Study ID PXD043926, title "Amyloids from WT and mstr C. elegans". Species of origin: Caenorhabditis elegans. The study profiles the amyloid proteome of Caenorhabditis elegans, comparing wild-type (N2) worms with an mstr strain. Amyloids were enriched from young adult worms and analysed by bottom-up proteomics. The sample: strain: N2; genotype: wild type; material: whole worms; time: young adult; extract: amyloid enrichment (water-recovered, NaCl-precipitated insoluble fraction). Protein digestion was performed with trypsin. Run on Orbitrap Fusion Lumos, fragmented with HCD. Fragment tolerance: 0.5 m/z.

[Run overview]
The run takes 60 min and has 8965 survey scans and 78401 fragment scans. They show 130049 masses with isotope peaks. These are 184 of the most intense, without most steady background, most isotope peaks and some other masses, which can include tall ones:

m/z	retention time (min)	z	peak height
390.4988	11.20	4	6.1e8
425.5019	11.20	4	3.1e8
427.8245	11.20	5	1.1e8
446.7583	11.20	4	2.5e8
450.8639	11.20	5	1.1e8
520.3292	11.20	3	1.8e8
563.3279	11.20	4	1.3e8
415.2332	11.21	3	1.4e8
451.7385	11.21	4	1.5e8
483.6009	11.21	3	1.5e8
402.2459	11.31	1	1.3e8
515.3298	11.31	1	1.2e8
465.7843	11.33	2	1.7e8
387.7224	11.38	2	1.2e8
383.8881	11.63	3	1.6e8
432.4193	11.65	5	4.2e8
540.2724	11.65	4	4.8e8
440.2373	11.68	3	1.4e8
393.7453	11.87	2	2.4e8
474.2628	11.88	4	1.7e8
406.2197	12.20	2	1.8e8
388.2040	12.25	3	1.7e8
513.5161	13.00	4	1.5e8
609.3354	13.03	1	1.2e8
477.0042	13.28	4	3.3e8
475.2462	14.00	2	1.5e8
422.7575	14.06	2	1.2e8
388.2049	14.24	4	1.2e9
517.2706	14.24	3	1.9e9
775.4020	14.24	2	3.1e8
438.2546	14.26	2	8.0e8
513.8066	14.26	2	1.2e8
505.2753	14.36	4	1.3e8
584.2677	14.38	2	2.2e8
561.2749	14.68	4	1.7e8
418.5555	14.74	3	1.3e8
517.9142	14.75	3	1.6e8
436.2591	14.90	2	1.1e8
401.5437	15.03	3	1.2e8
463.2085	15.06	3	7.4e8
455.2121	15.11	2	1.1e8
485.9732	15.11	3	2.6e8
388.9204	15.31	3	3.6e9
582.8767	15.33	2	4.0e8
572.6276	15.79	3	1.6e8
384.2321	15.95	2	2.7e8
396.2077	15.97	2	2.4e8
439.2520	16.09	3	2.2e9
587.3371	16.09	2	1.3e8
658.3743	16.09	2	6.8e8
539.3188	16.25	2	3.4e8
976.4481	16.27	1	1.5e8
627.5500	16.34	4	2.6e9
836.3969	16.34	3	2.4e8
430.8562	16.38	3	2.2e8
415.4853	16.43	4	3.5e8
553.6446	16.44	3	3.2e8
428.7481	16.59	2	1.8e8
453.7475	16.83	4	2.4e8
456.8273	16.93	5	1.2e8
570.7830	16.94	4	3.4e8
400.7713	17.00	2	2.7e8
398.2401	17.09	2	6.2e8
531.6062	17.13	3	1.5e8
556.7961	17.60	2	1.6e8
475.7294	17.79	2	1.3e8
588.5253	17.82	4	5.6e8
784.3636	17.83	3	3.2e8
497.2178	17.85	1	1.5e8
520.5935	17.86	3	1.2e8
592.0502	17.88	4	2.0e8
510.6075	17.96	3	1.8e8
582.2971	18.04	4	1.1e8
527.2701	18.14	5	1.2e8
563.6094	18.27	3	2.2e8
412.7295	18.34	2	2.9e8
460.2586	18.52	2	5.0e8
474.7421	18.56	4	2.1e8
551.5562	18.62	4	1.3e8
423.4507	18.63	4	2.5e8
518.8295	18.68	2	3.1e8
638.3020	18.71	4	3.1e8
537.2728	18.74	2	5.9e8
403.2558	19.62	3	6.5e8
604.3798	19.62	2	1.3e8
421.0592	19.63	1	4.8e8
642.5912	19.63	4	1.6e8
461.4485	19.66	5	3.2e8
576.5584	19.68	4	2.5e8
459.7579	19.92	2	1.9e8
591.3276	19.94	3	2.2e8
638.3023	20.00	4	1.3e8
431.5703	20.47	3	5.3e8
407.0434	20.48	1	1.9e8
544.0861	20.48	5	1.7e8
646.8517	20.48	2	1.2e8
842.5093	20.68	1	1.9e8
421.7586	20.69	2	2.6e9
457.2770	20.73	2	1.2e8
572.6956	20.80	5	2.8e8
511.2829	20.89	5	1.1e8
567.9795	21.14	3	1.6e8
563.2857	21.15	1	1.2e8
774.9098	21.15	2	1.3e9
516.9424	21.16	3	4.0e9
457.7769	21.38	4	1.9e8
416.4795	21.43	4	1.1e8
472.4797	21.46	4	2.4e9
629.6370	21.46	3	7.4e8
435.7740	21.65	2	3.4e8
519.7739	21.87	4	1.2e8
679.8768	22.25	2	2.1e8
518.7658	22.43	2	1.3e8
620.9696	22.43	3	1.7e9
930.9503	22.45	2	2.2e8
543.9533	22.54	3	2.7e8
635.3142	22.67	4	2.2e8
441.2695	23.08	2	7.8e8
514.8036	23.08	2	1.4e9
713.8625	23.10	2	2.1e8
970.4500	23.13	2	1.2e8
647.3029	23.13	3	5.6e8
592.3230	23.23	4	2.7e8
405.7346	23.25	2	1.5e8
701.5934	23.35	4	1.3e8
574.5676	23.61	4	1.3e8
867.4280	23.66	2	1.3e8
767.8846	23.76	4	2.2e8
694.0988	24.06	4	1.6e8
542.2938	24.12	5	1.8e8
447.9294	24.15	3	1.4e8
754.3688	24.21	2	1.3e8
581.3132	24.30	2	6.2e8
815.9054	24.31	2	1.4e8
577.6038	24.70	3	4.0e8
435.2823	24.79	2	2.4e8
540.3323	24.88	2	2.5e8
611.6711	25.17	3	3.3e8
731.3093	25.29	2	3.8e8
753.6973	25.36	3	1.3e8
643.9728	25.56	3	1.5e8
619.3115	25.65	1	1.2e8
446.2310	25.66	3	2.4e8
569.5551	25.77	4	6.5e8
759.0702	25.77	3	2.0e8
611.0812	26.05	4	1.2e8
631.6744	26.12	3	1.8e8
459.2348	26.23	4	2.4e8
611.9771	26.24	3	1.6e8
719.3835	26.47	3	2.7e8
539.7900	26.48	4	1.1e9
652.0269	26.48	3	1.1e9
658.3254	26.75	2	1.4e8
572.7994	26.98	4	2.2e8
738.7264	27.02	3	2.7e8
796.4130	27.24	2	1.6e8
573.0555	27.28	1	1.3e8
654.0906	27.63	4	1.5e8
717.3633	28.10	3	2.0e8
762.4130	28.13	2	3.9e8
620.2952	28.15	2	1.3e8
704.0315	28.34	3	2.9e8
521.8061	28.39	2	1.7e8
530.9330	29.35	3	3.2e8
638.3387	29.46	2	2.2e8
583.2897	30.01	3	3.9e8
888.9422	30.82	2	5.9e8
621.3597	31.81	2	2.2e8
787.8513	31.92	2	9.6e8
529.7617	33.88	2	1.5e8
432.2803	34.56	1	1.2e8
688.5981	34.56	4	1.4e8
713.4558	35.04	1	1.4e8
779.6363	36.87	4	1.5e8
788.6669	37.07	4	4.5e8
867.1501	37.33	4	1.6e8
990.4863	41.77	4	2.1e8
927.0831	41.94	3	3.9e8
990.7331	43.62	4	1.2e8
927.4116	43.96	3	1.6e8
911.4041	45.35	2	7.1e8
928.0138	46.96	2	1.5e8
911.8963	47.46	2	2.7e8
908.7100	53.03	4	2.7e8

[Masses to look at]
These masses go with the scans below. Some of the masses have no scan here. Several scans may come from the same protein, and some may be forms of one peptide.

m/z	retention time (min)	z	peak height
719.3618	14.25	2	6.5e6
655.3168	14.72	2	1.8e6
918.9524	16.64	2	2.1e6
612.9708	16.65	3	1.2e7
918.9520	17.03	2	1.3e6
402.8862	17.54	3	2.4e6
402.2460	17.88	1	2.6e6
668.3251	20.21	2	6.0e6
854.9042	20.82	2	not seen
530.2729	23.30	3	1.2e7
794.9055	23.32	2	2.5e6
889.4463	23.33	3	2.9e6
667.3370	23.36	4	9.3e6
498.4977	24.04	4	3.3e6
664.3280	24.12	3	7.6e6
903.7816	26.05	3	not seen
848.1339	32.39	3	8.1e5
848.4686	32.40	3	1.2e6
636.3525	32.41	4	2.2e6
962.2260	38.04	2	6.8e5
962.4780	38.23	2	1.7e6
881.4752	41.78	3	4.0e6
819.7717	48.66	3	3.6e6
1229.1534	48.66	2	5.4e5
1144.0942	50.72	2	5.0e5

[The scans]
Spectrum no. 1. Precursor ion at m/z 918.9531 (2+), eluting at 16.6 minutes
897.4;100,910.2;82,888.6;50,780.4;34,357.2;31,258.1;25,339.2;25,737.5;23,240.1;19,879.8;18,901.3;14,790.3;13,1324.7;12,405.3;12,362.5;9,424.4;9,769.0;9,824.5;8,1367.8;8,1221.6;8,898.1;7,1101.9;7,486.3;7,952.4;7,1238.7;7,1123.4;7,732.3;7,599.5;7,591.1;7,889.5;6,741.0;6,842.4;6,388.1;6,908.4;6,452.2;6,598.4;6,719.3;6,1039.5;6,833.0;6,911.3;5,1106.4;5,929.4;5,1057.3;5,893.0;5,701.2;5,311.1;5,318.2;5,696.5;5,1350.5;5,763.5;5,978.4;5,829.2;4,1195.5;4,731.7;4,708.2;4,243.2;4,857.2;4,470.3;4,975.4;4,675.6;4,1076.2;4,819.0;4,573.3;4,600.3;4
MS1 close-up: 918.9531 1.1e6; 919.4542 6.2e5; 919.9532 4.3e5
Leading candidate: EQVLEDQSKPYDSK[+43.0058]K (strong, 85%)
From: Myosin-4 (unc-54, P02566)
Assigned peaks: y2 (318.2), y3 (405.3), y6 (780.4), y10 (1238.7), y11 (1367.8), y12(2+) (741.0), y13(2+) (790.3), b2 (258.1), b3 (357.2), b4 (470.3), b5 (599.5), b7 (842.4), b8 (929.4), y10-NH3 (1221.6), b2-H2O (240.1), b3-H2O (339.2), b4-H2O (452.2), b6-H2O (696.5), b7-H2O (824.5), b9-H2O (1039.5), precursor-H2O(2+) (910.2)

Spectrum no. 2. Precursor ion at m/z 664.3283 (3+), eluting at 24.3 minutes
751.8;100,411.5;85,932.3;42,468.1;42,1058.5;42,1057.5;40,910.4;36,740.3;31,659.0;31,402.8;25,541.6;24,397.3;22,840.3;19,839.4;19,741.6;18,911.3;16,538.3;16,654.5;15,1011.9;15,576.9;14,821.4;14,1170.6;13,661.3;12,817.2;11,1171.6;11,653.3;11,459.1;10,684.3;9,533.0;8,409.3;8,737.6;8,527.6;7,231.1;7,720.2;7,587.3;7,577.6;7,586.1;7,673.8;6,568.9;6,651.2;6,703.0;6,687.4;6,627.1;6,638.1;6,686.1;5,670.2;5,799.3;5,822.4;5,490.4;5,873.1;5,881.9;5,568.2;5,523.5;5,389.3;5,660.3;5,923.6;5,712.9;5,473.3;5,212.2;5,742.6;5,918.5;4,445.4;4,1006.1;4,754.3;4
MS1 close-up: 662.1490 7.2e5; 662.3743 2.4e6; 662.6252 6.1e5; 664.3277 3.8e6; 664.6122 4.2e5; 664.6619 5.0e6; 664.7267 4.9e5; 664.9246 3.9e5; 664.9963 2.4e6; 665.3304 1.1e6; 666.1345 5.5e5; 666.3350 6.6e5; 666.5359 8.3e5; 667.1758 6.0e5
Leading candidate: KTEMPPHLFAVSDEAYR (very strong, 99%)
From: Myosin-4 (unc-54, P02566)
Assigned peaks: y3 (409.3), y4 (538.3), y5 (653.3), y6 (740.3), y7 (839.4), y8 (910.4), y9 (1057.5), y10 (1170.6), y11(2+) (654.5), y12(2+) (703.0), y13(2+) (751.8), y14(2+) (817.2), y16(2+) (932.3), b5 (587.3), b6 (684.3), b7 (821.4), b7(2+) (411.5), b8(2+) (468.1), b9(2+) (541.6), b2-H2O (212.2), b10(2+) or y10-H2O(2+) (576.9), y8 iso1 (911.3), y10 iso1 (1171.6)

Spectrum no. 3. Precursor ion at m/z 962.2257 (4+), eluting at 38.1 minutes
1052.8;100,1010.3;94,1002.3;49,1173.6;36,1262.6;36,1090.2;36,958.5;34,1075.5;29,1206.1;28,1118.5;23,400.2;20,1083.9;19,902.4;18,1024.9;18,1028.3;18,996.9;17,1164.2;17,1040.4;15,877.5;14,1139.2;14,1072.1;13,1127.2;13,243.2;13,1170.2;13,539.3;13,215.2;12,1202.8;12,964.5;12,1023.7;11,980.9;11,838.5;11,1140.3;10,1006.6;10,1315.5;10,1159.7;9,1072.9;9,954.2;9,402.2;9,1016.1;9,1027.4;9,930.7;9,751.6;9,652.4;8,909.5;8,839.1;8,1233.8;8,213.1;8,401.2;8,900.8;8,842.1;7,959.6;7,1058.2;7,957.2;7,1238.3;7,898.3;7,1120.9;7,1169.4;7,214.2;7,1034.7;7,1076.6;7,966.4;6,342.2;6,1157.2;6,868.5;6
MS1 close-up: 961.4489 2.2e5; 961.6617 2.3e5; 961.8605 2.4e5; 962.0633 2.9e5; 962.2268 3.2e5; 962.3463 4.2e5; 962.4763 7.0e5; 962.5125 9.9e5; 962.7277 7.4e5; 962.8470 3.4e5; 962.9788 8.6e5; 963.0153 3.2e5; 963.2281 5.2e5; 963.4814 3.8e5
Leading candidate: ELVQEMNPPKFEKTEDMSNLSFLNDASVLHNLR (strong, 90%)
From: Myosin-4 (unc-54, P02566)
Assigned peaks: y3 (402.2), y4 (539.3), y5 (652.4), y6 (751.6), y7 (838.5), y8 (909.5), y17(2+) (966.4), y18(2+) (1023.7), y21(2+) (1202.8), b2 (243.2), b3 (342.2), b16(2+) (958.5), y9-H2O (1006.6), y17-H2O(2+) (957.2), a2 (215.2), y11-H2O or y32-H2O(3+) (1233.8)

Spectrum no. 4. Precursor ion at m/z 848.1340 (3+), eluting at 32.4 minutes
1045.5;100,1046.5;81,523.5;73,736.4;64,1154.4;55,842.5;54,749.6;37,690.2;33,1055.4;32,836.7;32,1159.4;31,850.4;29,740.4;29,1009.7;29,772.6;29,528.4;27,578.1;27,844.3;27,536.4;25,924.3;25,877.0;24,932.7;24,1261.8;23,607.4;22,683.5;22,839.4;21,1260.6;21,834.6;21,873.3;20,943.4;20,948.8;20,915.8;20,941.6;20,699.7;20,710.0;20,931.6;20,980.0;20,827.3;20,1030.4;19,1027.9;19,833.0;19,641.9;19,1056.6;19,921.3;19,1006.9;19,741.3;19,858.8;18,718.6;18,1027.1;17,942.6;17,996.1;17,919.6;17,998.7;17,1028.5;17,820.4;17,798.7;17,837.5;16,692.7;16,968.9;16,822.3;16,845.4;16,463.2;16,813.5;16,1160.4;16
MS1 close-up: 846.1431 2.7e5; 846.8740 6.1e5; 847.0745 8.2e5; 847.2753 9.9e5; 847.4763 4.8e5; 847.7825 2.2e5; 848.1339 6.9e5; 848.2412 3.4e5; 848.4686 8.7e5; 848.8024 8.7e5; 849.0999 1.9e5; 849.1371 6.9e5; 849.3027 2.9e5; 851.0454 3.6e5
Leading candidate: KKVTLEDQIVQTNPVLEAFGNAK (very strong, 99%)
From: Myosin-4 (unc-54, P02566) (or a close relative)
Assigned peaks: y5 (536.4), y6 (607.4), y7 (736.4), y10 (1045.5), y10(2+) (523.5), y11 (1159.4), y12 (1260.6), b9 (1055.4), b9(2+) (528.4), b10(2+) (578.1), b11(2+) (641.9), b12(2+) (692.7), b13(2+) (749.6), y10-NH3 (1028.5), b21-H2O(2+) or b10 (1154.4), precursor-H2O(3+) (842.5), y10 iso1 (1046.5), b9 iso1 (1056.6), y11 iso1 (1160.4)

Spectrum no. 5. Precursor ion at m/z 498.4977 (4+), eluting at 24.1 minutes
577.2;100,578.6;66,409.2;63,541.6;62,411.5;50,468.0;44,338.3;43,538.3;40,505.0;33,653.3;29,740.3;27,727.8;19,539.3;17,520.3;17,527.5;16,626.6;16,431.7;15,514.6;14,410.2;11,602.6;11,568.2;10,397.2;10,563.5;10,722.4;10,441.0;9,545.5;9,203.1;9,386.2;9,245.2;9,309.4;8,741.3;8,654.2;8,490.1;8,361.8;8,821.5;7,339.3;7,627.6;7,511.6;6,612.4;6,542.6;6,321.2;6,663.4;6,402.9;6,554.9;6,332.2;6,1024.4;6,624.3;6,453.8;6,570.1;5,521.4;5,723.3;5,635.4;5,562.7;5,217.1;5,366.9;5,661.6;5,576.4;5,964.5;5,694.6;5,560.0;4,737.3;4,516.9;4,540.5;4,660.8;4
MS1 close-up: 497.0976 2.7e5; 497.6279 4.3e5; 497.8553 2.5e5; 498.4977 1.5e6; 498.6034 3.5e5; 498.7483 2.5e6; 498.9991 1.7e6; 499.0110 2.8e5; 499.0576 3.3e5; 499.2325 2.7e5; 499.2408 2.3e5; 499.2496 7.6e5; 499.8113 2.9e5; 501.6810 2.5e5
Same neutral mass as scan 2, in a different charge state and at about the same time. Shared peaks include that scan's b7(2+), b8(2+), b9(2+), y3, y4, y5 and y6.
Leading candidate: KTEMPPHLFAVSDEAYR (very strong, 99%)
From: Myosin-4 (unc-54, P02566)
Assigned peaks: y2 (338.3), y3 (409.2), y4 (538.3), y5 (653.3), y6 (740.3), b4 (490.1), b7(2+) (411.5), b8(2+) (468.0), b9(2+) (541.6), b10(2+) (577.2), b11(2+) (626.6), b13(2+) (727.8), y2-NH3 (321.2), y6-H2O (722.4), y9-H2O(2+) or y4-H2O (520.3), y3 iso1 (410.2), y4 iso1 (539.3), y5 iso1 (654.2), y6 iso1 (741.3)

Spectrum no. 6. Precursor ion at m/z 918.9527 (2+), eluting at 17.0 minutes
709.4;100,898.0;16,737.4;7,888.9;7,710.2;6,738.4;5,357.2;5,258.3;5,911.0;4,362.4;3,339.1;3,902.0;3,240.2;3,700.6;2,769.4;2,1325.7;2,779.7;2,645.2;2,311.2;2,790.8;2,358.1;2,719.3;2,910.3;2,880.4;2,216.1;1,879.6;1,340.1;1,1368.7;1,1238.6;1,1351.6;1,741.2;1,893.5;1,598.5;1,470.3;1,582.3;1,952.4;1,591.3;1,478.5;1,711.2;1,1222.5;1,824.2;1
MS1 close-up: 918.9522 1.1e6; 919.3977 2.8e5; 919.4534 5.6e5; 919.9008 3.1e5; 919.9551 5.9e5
Leading candidate: EQVLEDQSK[+43.0058]PYDSKK (very weak, 30%)
From: Myosin-4 (unc-54, P02566), if the peptide is right
Assigned peaks: y3 (362.4), y6 (737.4), b3 (357.2), b2-H2O (240.2), b3-H2O (339.1), b3 iso1 (358.1)

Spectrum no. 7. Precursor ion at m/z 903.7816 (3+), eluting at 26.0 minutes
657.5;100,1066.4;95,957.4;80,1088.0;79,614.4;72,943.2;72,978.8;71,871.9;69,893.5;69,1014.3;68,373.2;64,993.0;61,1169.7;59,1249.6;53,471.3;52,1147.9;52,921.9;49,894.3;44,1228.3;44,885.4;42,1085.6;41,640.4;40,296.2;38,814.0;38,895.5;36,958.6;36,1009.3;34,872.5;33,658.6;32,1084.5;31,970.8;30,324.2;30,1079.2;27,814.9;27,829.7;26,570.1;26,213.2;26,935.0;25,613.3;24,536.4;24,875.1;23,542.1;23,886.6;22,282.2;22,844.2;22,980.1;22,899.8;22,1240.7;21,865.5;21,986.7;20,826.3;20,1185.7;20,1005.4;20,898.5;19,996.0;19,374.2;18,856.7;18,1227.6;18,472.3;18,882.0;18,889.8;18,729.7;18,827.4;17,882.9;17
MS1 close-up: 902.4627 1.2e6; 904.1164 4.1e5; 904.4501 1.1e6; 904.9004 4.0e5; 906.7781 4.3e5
Leading candidate: no peptide assigned

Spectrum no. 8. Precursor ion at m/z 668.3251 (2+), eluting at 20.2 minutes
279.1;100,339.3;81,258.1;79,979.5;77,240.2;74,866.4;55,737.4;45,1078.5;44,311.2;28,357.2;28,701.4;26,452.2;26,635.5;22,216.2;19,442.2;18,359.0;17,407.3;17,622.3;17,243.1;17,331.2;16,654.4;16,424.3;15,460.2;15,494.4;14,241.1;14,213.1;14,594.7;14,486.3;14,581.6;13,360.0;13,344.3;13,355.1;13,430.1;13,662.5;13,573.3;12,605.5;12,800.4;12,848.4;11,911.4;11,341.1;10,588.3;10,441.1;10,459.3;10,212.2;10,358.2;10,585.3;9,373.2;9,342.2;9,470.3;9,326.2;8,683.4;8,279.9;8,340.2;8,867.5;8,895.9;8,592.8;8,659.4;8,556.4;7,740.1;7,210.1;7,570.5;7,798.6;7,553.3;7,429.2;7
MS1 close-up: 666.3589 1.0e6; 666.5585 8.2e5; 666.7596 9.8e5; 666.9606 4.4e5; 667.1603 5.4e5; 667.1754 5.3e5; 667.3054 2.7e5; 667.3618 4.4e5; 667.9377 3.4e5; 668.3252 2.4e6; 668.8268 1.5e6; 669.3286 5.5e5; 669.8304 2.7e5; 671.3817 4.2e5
Against scan 1, this peptide measures about 501.26 Da lighter. Shared peaks include that scan's b2, b3 and b4. Moved by the same mass: scan 1's y6 to 279.1 (y2 here), y10 to 737.4 (y6 here), y11 to 866.4 (y7 here).
Leading candidate: EQVLEDQSKPY (very strong, 99%)
From: Myosin-4 (unc-54, P02566)
Assigned peaks: y2 (279.1), y3 (407.3), y4 (494.4), y5 (622.3), y6 (737.4), y7 (866.4), y8 (979.5), y9 (1078.5), b2 (258.1), b3 (357.2), b4 (470.3), y7-H2O (848.4), b2-H2O (240.2), b3-H2O (339.3), b4-H2O (452.2), b8-H2O (911.4), a4 (442.2), precursor-H2O(2+) (659.4), b3 iso1 (358.2), y7 iso1 (867.5)

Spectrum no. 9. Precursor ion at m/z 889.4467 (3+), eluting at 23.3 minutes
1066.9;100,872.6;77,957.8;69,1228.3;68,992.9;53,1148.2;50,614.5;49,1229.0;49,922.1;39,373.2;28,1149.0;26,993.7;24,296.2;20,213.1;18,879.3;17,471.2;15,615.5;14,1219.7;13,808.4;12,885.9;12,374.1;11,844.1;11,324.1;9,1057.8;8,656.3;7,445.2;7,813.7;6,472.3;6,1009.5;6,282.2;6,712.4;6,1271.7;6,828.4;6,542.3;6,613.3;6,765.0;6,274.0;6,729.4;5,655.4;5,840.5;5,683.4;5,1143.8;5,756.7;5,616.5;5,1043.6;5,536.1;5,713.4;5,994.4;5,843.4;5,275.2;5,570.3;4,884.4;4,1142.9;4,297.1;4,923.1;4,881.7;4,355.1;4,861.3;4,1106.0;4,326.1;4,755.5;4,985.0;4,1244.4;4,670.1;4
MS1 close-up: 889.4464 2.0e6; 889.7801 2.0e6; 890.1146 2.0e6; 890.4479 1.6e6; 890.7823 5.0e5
Leading candidate: VIC[+57.0215]YFAAVGASQQEGGAEVDPNKKK (very strong, 99%)
From: Myosin-4 (unc-54, P02566)
Assigned peaks: y5 (614.5), y6 (729.4), y7 (828.4), y8 (957.8), y12 (1271.7), y16(2+) (843.4), y20(2+) (992.9), b2 (213.1), b3 (373.2), b4 (536.1), b5 (683.4), y6-NH3 (712.4), y15(2+) or b7-NH3 (808.4), y5 iso1 (615.5)

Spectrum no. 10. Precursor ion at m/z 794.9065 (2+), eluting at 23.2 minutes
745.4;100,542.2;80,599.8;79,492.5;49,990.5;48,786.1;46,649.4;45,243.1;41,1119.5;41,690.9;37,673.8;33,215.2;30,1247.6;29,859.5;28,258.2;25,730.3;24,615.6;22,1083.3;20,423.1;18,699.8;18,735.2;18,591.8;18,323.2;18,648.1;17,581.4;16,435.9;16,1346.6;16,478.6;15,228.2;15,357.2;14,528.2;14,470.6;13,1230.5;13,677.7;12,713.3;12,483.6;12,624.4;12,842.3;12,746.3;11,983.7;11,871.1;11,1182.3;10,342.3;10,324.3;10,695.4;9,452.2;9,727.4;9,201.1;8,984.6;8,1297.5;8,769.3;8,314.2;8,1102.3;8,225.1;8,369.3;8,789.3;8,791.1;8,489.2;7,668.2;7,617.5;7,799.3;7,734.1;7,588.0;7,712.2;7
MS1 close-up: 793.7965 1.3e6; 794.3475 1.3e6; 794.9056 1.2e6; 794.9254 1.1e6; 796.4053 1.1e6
Leading candidate: ELVQEMNPPKFEK (very strong, 99%)
From: Myosin-4 (unc-54, P02566)
Assigned peaks: y3 (423.1), y6 (745.4), y7 (859.5), y8 (990.5), y9 (1119.5), y10 (1247.6), y10(2+) (624.4), y11 (1346.6), y11(2+) (673.8), b2 (243.1), b3 (342.3), b6 (730.3), y2-H2O (258.2), y6-H2O (727.4), b2-H2O (225.1), b4-H2O (452.2), b5-H2O (581.4), b6-H2O (712.2), b6-NH3 (713.3), a2 (215.2), a3 (314.2), precursor-H2O(2+) (786.1), y6 iso1 (746.3)

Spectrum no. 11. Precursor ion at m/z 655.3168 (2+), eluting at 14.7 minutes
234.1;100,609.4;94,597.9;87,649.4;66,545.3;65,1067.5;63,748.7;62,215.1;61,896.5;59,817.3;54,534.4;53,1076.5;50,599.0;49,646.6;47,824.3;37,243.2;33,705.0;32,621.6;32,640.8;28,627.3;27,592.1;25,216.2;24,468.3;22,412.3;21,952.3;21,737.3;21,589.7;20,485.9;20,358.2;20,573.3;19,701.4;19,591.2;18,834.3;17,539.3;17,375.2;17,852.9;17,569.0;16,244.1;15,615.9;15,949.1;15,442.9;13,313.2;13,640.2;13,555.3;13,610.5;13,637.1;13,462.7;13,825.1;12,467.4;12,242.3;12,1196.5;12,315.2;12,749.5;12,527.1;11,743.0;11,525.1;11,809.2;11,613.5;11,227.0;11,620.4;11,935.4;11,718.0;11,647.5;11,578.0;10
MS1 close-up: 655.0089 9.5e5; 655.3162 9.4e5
Leading candidate: LEDQSKPYDSK (very strong, 99%)
From: Myosin-4 (unc-54, P02566)
Assigned peaks: y2 (234.1), y5 (609.4), y6 (737.3), y7 (824.3), y9 (1067.5), y9(2+) (534.4), y10 (1196.5), b2 (243.2), b3 (358.2), b5 (573.3), b6 (701.4), b9 (1076.5), y5-H2O (591.2), y8-NH3 (935.4), a2 (215.1), precursor-H2O(2+) (646.6), y5 iso1 (610.5)

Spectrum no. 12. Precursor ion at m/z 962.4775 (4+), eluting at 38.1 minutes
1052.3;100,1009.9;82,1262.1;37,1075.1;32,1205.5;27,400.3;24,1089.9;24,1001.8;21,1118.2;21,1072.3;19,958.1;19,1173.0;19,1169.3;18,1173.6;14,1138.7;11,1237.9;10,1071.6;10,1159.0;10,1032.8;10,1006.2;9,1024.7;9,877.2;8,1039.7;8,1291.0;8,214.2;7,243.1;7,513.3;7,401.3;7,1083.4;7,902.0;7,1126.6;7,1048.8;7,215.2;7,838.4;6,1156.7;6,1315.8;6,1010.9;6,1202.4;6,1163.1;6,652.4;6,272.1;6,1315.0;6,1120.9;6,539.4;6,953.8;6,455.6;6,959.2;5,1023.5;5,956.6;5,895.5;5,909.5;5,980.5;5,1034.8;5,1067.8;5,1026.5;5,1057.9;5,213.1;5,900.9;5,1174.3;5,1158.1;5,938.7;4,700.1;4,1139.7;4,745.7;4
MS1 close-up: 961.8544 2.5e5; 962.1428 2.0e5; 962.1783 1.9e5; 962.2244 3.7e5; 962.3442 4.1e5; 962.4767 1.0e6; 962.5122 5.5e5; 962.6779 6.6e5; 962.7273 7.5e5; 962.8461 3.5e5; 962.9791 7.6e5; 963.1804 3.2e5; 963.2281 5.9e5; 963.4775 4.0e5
Leading candidate: ELVQEMNPPKFEKTEDMSNLSFLNDASVLHNLR at M+1 (very strong, 98%)
From: Myosin-4 (unc-54, P02566)
Assigned peaks: y4 (539.4), y5 (652.4), y7 (838.4), y8 (909.5), y9 (1024.7), y18(2+) (1023.5), y26(3+) (1001.8), y30(3+) (1169.3), b2 (243.1), b27(3+) (1032.8), y10 or y20(2+) (1138.7)

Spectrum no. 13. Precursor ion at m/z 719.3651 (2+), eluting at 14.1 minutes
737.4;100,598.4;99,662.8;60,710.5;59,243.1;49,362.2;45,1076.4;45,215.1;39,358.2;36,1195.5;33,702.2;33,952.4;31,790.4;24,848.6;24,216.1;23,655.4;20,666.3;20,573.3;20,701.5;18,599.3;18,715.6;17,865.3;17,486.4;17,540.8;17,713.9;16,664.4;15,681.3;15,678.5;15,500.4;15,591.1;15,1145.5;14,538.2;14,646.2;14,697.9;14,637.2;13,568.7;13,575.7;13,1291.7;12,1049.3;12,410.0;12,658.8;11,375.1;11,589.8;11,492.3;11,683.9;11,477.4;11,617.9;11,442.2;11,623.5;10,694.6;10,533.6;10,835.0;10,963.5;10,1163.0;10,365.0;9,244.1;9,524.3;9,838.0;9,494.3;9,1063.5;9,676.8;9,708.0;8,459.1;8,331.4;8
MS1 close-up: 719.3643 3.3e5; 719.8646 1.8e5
Relative to scan 11, the neutral mass is about 128.10 Da heavier. Recurring here: scan 11's b2, b3, b5, b6 and b9. Moved by the same mass: scan 11's y2 to 362.2 (y3 here), y5 to 737.4 (y6 here), y6 to 865.3 (y7 here), y7 to 952.4 (y8 here), y9 to 1195.5 (y10 here).
Leading candidate: LEDQSKPYDSKK (very strong, 99%)
From: Myosin-4 (unc-54, P02566)
Assigned peaks: y3 (362.2), y4 (477.4), y6 (737.4), y7 (865.3), y8 (952.4), y9(2+) (540.8), y10 (1195.5), y10(2+) (598.4), y11(2+) (662.8), b2 (243.1), b3 (358.2), b4 (486.4), b5 (573.3), b6 (701.5), b9 (1076.4), b11 (1291.7), y4-H2O (459.1), y9-NH3 (1063.5), b10-H2O (1145.5), a2 (215.1), precursor-H2O(2+) (710.5)

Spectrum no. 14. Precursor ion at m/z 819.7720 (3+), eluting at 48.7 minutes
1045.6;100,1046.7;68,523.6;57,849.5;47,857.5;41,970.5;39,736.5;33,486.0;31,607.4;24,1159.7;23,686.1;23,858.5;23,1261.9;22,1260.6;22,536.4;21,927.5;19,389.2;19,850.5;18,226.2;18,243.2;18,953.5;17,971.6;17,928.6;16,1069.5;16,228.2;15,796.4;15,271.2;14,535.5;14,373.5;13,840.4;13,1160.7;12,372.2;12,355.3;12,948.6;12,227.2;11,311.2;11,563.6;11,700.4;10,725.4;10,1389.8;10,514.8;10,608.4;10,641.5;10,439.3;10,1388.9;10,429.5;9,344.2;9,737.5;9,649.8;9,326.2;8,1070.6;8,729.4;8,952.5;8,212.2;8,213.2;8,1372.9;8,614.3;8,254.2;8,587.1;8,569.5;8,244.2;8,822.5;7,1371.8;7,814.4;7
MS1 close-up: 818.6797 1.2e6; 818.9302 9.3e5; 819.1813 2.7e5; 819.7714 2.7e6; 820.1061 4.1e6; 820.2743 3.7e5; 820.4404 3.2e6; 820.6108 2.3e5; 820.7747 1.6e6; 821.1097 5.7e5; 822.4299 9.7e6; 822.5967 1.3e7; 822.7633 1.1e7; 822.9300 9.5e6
Against scan 4, the neutral mass is about 85.09 Da lighter. The peaks in common include scan 4's y5, y6, y7, y10, y10(2+), y11 and y12. Shifted by that mass, divided by the ion's charge: scan 4's b9 to 970.5 (b8 here), b9(2+) to 486.0 (b8(2+) here), b10(2+) to 535.5 (b9(2+) here), b12(2+) to 649.8 (b11(2+) here).
Leading candidate: K[+43.0058]VTLEDQIVQTNPVLEAFGNAK (strong, 85%)
From: Myosin-4 (unc-54, P02566) (or a close relative)
Assigned peaks: y4 (389.2), y5 (536.4), y6 (607.4), y7 (736.5), y8 (849.5), y9 (948.6), y10 (1045.6), y10(2+) (523.6), y11 (1159.7), y12 (1260.6), y13 (1388.9), b2 (271.2), b3 (372.2), b5 (614.3), b6 (729.4), b7 (857.5), b7(2+) (429.5), b8 (970.5), b8(2+) (486.0), b9 (1069.5), b9(2+) (535.5), b11(2+) (649.8), y13-NH3 (1371.8), b2-NH3 (254.2), b3-NH3 (355.3), b7-NH3 (840.4), b8-NH3 (953.5), a3 (344.2), a2 or b4(2+) (243.2), b14-NH3(2+) or b14-H2O(2+) (796.4), b8-H2O or b17-H2O(2+) (952.5), y6 iso1 (608.4), y7 iso1 (737.5), y8 iso1 (850.5), b7 iso1 (858.5), b8 iso1 (971.6), y10 iso1 (1046.7), b9 iso1 (1070.6), y11 iso1 (1160.7), y13-NH3 iso1 (1372.9), y13 iso1 (1389.8)

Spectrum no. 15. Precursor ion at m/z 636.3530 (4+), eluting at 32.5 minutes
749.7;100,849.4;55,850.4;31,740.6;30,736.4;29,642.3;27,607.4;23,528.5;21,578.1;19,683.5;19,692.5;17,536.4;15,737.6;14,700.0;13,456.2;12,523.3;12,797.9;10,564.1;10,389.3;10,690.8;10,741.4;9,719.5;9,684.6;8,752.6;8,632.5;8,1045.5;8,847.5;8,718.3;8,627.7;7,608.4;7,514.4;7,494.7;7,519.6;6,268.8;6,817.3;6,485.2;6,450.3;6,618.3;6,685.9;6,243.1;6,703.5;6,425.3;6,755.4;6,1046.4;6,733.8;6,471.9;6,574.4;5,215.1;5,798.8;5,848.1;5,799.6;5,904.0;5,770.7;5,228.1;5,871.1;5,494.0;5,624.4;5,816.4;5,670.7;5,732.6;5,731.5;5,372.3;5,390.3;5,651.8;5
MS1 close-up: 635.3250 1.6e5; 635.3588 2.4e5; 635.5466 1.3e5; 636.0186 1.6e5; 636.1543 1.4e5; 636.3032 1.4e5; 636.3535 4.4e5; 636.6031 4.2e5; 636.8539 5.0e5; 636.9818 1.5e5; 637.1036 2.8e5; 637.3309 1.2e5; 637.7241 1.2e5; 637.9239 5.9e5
The same neutral mass as scan 4, at another charge and at about the same time. Shared peaks include that scan's b11(2+), b12(2+), b13(2+), y5, y6, y7, y10 and y10(2+).
Leading candidate: KKVTLEDQIVQTNPVLEAFGNAK (very strong, 99%)
From: Myosin-4 (unc-54, P02566) (or a close relative)
Assigned peaks: y4 (389.3), y5 (536.4), y6 (607.4), y7 (736.4), y8 (849.4), y10 (1045.5), y10(2+) (523.3), b8(2+) (471.9), b9(2+) (528.5), b10(2+) (578.1), b11(2+) (642.3), b12(2+) (692.5), b13(2+) (749.7), b14(2+) (797.9), b15(2+) (847.5), y4-NH3 (372.3), b12-H2O(2+) (683.5), b13-H2O(2+) (740.6), y6 iso1 (608.4), y8 iso1 (850.4), y10 iso1 (1046.4)

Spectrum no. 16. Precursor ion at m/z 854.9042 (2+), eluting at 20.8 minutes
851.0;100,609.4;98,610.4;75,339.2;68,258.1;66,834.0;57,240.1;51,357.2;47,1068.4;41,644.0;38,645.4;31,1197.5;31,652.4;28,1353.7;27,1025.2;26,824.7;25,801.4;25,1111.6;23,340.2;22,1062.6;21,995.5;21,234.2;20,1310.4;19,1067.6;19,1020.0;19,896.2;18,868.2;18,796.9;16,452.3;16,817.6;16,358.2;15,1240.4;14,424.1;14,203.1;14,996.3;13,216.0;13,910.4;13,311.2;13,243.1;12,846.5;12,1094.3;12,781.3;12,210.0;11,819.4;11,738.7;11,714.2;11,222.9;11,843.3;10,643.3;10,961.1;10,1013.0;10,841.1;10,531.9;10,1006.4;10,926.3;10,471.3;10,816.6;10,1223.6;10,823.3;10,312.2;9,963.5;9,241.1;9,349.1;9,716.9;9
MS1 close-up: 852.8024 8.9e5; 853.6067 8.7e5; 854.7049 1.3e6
Relative to scan 1, this peptide measures about 128.10 Da lighter. Recurring here: that scan's b2 and b3. Shifted by that mass: scan 1's b7 to 714.2 (b6 here).
Leading candidate: EQVLEDQSK[+43.0058]PYDSK (strong, 90%)
From: Myosin-4 (unc-54, P02566)
Assigned peaks: y2 (234.2), y3 (349.1), y5 (609.4), y8 (995.5), b2 (258.1), b3 (357.2), b6 (714.2), b10 (1197.5), b2-H2O (240.1), b3-H2O (339.2), b4-H2O (452.3), b3 iso1 (358.2), y8 iso1 (996.3)

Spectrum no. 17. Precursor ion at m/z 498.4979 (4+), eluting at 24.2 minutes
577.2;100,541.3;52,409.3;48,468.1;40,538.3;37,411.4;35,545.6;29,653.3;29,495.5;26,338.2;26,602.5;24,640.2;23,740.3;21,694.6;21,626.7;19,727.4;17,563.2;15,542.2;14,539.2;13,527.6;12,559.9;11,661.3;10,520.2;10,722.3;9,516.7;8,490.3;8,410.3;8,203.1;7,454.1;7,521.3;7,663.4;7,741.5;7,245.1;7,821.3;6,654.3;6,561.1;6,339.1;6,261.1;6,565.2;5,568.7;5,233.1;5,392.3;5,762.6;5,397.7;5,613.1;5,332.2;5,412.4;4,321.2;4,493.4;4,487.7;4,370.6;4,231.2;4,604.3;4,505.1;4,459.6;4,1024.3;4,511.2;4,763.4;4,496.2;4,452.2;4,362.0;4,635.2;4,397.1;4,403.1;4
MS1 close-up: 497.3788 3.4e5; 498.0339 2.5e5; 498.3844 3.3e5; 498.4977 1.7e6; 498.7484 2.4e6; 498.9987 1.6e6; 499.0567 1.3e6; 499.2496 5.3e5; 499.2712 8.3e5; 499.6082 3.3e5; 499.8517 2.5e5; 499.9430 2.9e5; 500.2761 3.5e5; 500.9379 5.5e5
Same neutral mass as scan 2, at another charge and at about the same time. Shared peaks include scan 2's b7(2+), b8(2+), b9(2+), y3, y4, y5 and y6.
Leading candidate: KTEMPPHLFAVSDEAYR (very strong, 99%)
From: Myosin-4 (unc-54, P02566)
Assigned peaks: y2 (338.2), y3 (409.3), y4 (538.3), y5 (653.3), y6 (740.3), y6(2+) (370.6), b4 (490.3), b7(2+) (411.4), b8(2+) (468.1), b9(2+) (541.3), b10(2+) (577.2), b11(2+) (626.7), b13(2+) (727.4), y2-NH3 (321.2), y6-H2O (722.3), y4-H2O or y9-H2O(2+) (520.2), b12-NH3(2+) or b12-H2O(2+) (661.3), y3 iso1 (410.3), y4 iso1 (539.2), y6 iso1 (741.5)

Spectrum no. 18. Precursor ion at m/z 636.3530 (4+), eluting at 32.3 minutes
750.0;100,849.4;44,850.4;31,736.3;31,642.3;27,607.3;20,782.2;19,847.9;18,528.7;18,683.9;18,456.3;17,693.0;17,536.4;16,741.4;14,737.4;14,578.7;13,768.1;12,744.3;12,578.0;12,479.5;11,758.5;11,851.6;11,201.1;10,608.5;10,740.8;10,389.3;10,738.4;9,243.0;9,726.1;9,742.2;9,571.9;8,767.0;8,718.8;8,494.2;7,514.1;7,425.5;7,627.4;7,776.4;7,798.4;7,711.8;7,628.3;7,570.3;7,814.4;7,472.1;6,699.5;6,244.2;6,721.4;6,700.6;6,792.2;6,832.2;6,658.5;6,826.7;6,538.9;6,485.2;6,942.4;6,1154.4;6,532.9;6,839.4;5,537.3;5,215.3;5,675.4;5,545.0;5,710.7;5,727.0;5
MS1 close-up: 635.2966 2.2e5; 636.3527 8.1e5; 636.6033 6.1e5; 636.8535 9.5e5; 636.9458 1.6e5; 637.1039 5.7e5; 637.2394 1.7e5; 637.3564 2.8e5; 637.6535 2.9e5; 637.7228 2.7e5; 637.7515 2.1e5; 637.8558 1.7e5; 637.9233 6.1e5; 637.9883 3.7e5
The same precursor as scan 15 and at about the same time. The peaks in common include scan 15's b10(2+), b11(2+), b15(2+), y4, y5, y6, y7 and y8.
Leading candidate: KKVTLEDQIVQTNPVLEAFGNAK (very strong, 99%)
From: Myosin-4 (unc-54, P02566) (or a close relative)
Assigned peaks: y4 (389.3), y5 (536.4), y6 (607.3), y7 (736.3), y8 (849.4), y14(2+) (744.3), b5 (570.3), b6 (699.5), b7 (814.4), b8 (942.4), b9(2+) (528.7), b10(2+) (578.0), b11(2+) (642.3), b15(2+) (847.9), y2-NH3 (201.1), y5 iso1 (537.3), y6 iso1 (608.5), y7 iso1 (737.4)

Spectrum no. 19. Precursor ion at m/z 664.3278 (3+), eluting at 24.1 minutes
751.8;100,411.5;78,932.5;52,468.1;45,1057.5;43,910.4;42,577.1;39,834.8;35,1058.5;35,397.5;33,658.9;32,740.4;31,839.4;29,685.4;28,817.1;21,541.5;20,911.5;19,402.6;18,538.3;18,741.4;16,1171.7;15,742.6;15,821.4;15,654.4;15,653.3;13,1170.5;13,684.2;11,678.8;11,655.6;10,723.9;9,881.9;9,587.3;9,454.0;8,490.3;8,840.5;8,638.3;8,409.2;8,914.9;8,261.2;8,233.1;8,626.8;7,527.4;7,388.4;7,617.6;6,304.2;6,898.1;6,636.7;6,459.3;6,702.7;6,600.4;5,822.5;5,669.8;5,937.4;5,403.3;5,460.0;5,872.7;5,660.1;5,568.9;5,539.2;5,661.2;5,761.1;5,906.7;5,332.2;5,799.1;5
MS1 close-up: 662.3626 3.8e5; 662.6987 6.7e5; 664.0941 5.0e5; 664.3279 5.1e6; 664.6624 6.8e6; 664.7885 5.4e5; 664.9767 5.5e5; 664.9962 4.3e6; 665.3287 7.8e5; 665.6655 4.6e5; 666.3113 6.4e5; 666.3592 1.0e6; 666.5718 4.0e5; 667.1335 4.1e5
The same neutral mass as scan 5, at another charge and at about the same time. The peaks in common include that scan's b7(2+), b8(2+), b9(2+), b10(2+), y3, y4, y5 and y6.
Leading candidate: KTEMPPHLFAVSDEAYR (very strong, 99%)
From: Myosin-4 (unc-54, P02566)
Assigned peaks: y3 (409.2), y4 (538.3), y5 (653.3), y6 (740.4), y7 (839.4), y8 (910.4), y9 (1057.5), y10 (1170.5), y11(2+) (654.4), y13(2+) (751.8), y14(2+) (817.1), y15(2+) (881.9), b4 (490.3), b5 (587.3), b6 (684.2), b7 (821.4), b7(2+) (411.5), b8(2+) (468.1), b9(2+) (541.5), b10(2+) (577.1), b12(2+) (669.8), y4 iso1 (539.2), y6 iso1 (741.4), b7 iso1 (822.5), y7 iso1 (840.5), y8 iso1 (911.5), y9 iso1 (1058.5)

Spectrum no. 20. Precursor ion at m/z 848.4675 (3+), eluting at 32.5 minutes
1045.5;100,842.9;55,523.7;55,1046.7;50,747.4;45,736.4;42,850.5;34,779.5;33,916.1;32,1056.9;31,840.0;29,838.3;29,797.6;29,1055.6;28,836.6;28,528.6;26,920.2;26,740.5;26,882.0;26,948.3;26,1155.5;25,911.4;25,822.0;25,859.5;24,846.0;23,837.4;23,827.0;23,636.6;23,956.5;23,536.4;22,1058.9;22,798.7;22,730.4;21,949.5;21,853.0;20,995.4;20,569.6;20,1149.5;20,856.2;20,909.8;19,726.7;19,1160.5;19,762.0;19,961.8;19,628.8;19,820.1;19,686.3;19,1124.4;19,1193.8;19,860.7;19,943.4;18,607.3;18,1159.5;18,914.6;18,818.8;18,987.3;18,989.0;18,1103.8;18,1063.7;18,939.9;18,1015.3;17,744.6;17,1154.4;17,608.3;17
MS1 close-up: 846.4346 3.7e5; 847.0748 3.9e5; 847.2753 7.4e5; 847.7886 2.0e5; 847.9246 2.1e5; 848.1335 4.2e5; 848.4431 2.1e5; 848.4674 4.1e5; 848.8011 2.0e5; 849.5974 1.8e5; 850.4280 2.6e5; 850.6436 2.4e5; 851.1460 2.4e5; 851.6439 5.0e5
Leading candidate: KKVTLEDQIVQTNPVLEAFGNAK at M+1 (weak, 50%)
From: Myosin-4 (unc-54, P02566) (or a close relative), if the peptide is right
Assigned peaks: y5 (536.4), y6 (607.3), y7 (736.4), y10 (1045.5), y11 (1159.5), y14(2+) (744.6), y18(2+) (987.3), b9 (1055.6), y10 iso1 (1046.7)

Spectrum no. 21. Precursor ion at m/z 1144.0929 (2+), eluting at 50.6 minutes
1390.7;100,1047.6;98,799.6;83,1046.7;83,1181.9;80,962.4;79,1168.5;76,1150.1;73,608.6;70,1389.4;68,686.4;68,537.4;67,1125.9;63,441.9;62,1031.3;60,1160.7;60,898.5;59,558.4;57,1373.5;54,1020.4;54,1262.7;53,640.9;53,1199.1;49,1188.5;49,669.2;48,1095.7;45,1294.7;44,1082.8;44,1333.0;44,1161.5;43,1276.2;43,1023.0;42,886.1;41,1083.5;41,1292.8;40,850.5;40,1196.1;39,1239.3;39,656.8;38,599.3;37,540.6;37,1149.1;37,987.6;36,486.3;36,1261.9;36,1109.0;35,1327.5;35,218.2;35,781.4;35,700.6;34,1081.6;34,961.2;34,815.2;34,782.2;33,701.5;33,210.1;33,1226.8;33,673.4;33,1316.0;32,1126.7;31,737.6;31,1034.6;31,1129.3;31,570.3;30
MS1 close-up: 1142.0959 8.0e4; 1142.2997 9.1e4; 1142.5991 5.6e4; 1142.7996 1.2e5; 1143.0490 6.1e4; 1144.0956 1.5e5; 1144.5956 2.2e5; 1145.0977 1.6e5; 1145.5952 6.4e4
Leading candidate: VTLEDQIVQTNPVLEAFGN[+0.9840]AK (strong, 95%)
From: Myosin-4 (unc-54, P02566) (or a close relative)
Assigned peaks: y2 (218.2), y5 (537.4), y6 (608.6), y7 (737.6), y8 (850.5), y10 (1046.7), y11 (1160.7), y12 (1261.9), y18(2+) (987.6), b5 (558.4), b6 (686.4), b7 (799.6), b8 (898.5), y11 iso1 (1161.5)

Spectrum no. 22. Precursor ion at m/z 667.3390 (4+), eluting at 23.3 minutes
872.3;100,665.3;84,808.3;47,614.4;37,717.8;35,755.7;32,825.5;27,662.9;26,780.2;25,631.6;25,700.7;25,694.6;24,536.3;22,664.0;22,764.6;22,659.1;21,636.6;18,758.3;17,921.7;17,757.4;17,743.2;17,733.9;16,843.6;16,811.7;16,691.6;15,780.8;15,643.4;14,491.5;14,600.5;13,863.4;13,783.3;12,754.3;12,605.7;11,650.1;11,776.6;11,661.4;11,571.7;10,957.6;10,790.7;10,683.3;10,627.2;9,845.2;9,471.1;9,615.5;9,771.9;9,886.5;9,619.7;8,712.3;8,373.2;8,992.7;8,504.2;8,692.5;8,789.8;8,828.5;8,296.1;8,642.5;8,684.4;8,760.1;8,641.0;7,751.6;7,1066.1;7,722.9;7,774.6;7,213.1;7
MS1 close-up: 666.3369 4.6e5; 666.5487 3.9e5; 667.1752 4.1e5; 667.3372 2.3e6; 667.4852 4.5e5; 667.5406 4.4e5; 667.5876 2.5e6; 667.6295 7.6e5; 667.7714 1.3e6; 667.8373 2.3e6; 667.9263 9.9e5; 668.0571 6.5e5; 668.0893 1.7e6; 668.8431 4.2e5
Same neutral mass as scan 9, in a different charge state and at about the same time. Recurring here: that scan's b3, b4, b5, y5, y7, y8, y16(2+) and y20(2+).
Leading candidate: VIC[+57.0215]YFAAVGASQQEGGAEVDPNKKK (very strong, 99%)
From: Myosin-4 (unc-54, P02566)
Assigned peaks: y5 (614.4), y7 (828.5), y8 (957.6), y12(2+) (636.6), y13(2+) (700.7), y14(2+) (764.6), y15(2+) (808.3), y16(2+) (843.6), y17(2+) (872.3), y18(2+) (921.7), y20(2+) (992.7), y21(2+) (1066.1), b2 (213.1), b3 (373.2), b4 (536.3), b5 (683.3), b6 (754.3), b7 (825.5), b5-H2O (665.3), precursor-H2O(4+) (662.9), y5 iso1 (615.5)

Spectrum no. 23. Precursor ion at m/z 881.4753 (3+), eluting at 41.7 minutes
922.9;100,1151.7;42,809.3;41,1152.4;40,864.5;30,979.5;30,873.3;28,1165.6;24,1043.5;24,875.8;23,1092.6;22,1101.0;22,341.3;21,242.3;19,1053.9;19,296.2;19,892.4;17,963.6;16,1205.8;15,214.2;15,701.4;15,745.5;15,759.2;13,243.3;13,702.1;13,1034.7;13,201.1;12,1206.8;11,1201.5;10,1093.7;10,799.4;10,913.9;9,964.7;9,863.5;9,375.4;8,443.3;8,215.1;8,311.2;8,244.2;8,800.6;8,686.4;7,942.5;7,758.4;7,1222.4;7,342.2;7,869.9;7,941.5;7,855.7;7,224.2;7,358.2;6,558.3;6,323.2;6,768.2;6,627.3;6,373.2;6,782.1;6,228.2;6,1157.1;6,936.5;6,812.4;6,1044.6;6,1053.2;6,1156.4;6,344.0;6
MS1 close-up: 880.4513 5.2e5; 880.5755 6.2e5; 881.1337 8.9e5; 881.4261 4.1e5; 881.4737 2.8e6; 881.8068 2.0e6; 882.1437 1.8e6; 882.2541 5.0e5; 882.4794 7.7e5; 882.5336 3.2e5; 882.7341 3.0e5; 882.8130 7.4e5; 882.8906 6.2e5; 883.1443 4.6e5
Against scan 21, this peptide measures about 355.23 Da heavier. The peaks in common include scan 21's b5, b6 and b7. Shifted by that mass: scan 21's y5 to 892.4 (y8 here), y6 to 963.6 (y9 here), y7 to 1092.6 (y10 here), y8 to 1205.8 (y11 here).
Leading candidate: VTLEDQIVQTNPVLEAFGNAKTVR (very strong, 99%)
From: Myosin-4 (unc-54, P02566) (or a close relative)
Assigned peaks: y7 (745.5), y7(2+) (373.2), y8 (892.4), y9 (963.6), y10 (1092.6), y11 (1205.8), y13(2+) (701.4), y14(2+) (758.4), y15(2+) (809.3), y16(2+) (873.3), y17(2+) (922.9), y18(2+) (979.5), y19(2+) (1043.5), y20(2+) (1101.0), b2 (201.1), b4 (443.3), b5 (558.3), b6 (686.4), b7 (799.4), y3-NH3 (358.2), b3-H2O (296.2), y9 iso1 (964.7), y10 iso1 (1093.7), y11 iso1 (1206.8)

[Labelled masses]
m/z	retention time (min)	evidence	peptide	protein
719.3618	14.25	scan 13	LEDQSKPYDSKK	unc-54
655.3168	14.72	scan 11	LEDQSKPYDSK	unc-54
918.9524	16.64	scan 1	EQVLEDQSKPYDSK[+43.0058]K	unc-54
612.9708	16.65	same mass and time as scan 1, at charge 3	EQVLEDQSKPYDSK[+43.0058]K	unc-54
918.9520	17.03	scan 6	EQVLEDQSK[+43.0058]PYDSKK (only a guess)	unc-54, if the peptide is right
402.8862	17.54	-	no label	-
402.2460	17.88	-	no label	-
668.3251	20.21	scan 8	EQVLEDQSKPY	unc-54
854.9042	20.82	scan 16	EQVLEDQSK[+43.0058]PYDSK	unc-54
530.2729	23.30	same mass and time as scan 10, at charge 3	ELVQEMNPPKFEK	unc-54
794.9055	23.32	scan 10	ELVQEMNPPKFEK	unc-54
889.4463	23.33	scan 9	VIC[+57.0215]YFAAVGASQQEGGAEVDPNKKK	unc-54
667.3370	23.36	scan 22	VIC[+57.0215]YFAAVGASQQEGGAEVDPNKKK	unc-54
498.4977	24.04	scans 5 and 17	KTEMPPHLFAVSDEAYR	unc-54
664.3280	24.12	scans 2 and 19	KTEMPPHLFAVSDEAYR	unc-54
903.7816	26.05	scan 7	no label	-
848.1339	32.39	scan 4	KKVTLEDQIVQTNPVLEAFGNAK	unc-54 (or a close relative)
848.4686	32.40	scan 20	KKVTLEDQIVQTNPVLEAFGNAK at M+1 (only a guess)	unc-54 (or a close relative), if the peptide is right
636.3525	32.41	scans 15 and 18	KKVTLEDQIVQTNPVLEAFGNAK	unc-54 (or a close relative)
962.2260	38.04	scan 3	ELVQEMNPPKFEKTEDMSNLSFLNDASVLHNLR	unc-54
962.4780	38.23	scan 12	ELVQEMNPPKFEKTEDMSNLSFLNDASVLHNLR at M+1	unc-54
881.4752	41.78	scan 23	VTLEDQIVQTNPVLEAFGNAKTVR	unc-54 (or a close relative)
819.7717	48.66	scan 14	K[+43.0058]VTLEDQIVQTNPVLEAFGNAK	unc-54 (or a close relative)
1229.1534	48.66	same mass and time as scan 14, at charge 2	K[+43.0058]VTLEDQIVQTNPVLEAFGNAK	unc-54 (or a close relative)
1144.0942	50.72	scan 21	VTLEDQIVQTNPVLEAFGN[+0.9840]AK	unc-54 (or a close relative)

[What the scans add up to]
- Scans 1, 2, 3, 4, 5, 8, 9, 10, 11, 12, 13, 14, 15, 16, 17, 18, 19, 21, 22 and 23: 13 peptides of Myosin-4 (unc-54, P02566). These scans cover residues 17-31, 70-102, 143-159 and 187-235 of its 1963 residues. 4 of the peptides could also come from a close relative. Scans 6 and 20 may belong here too.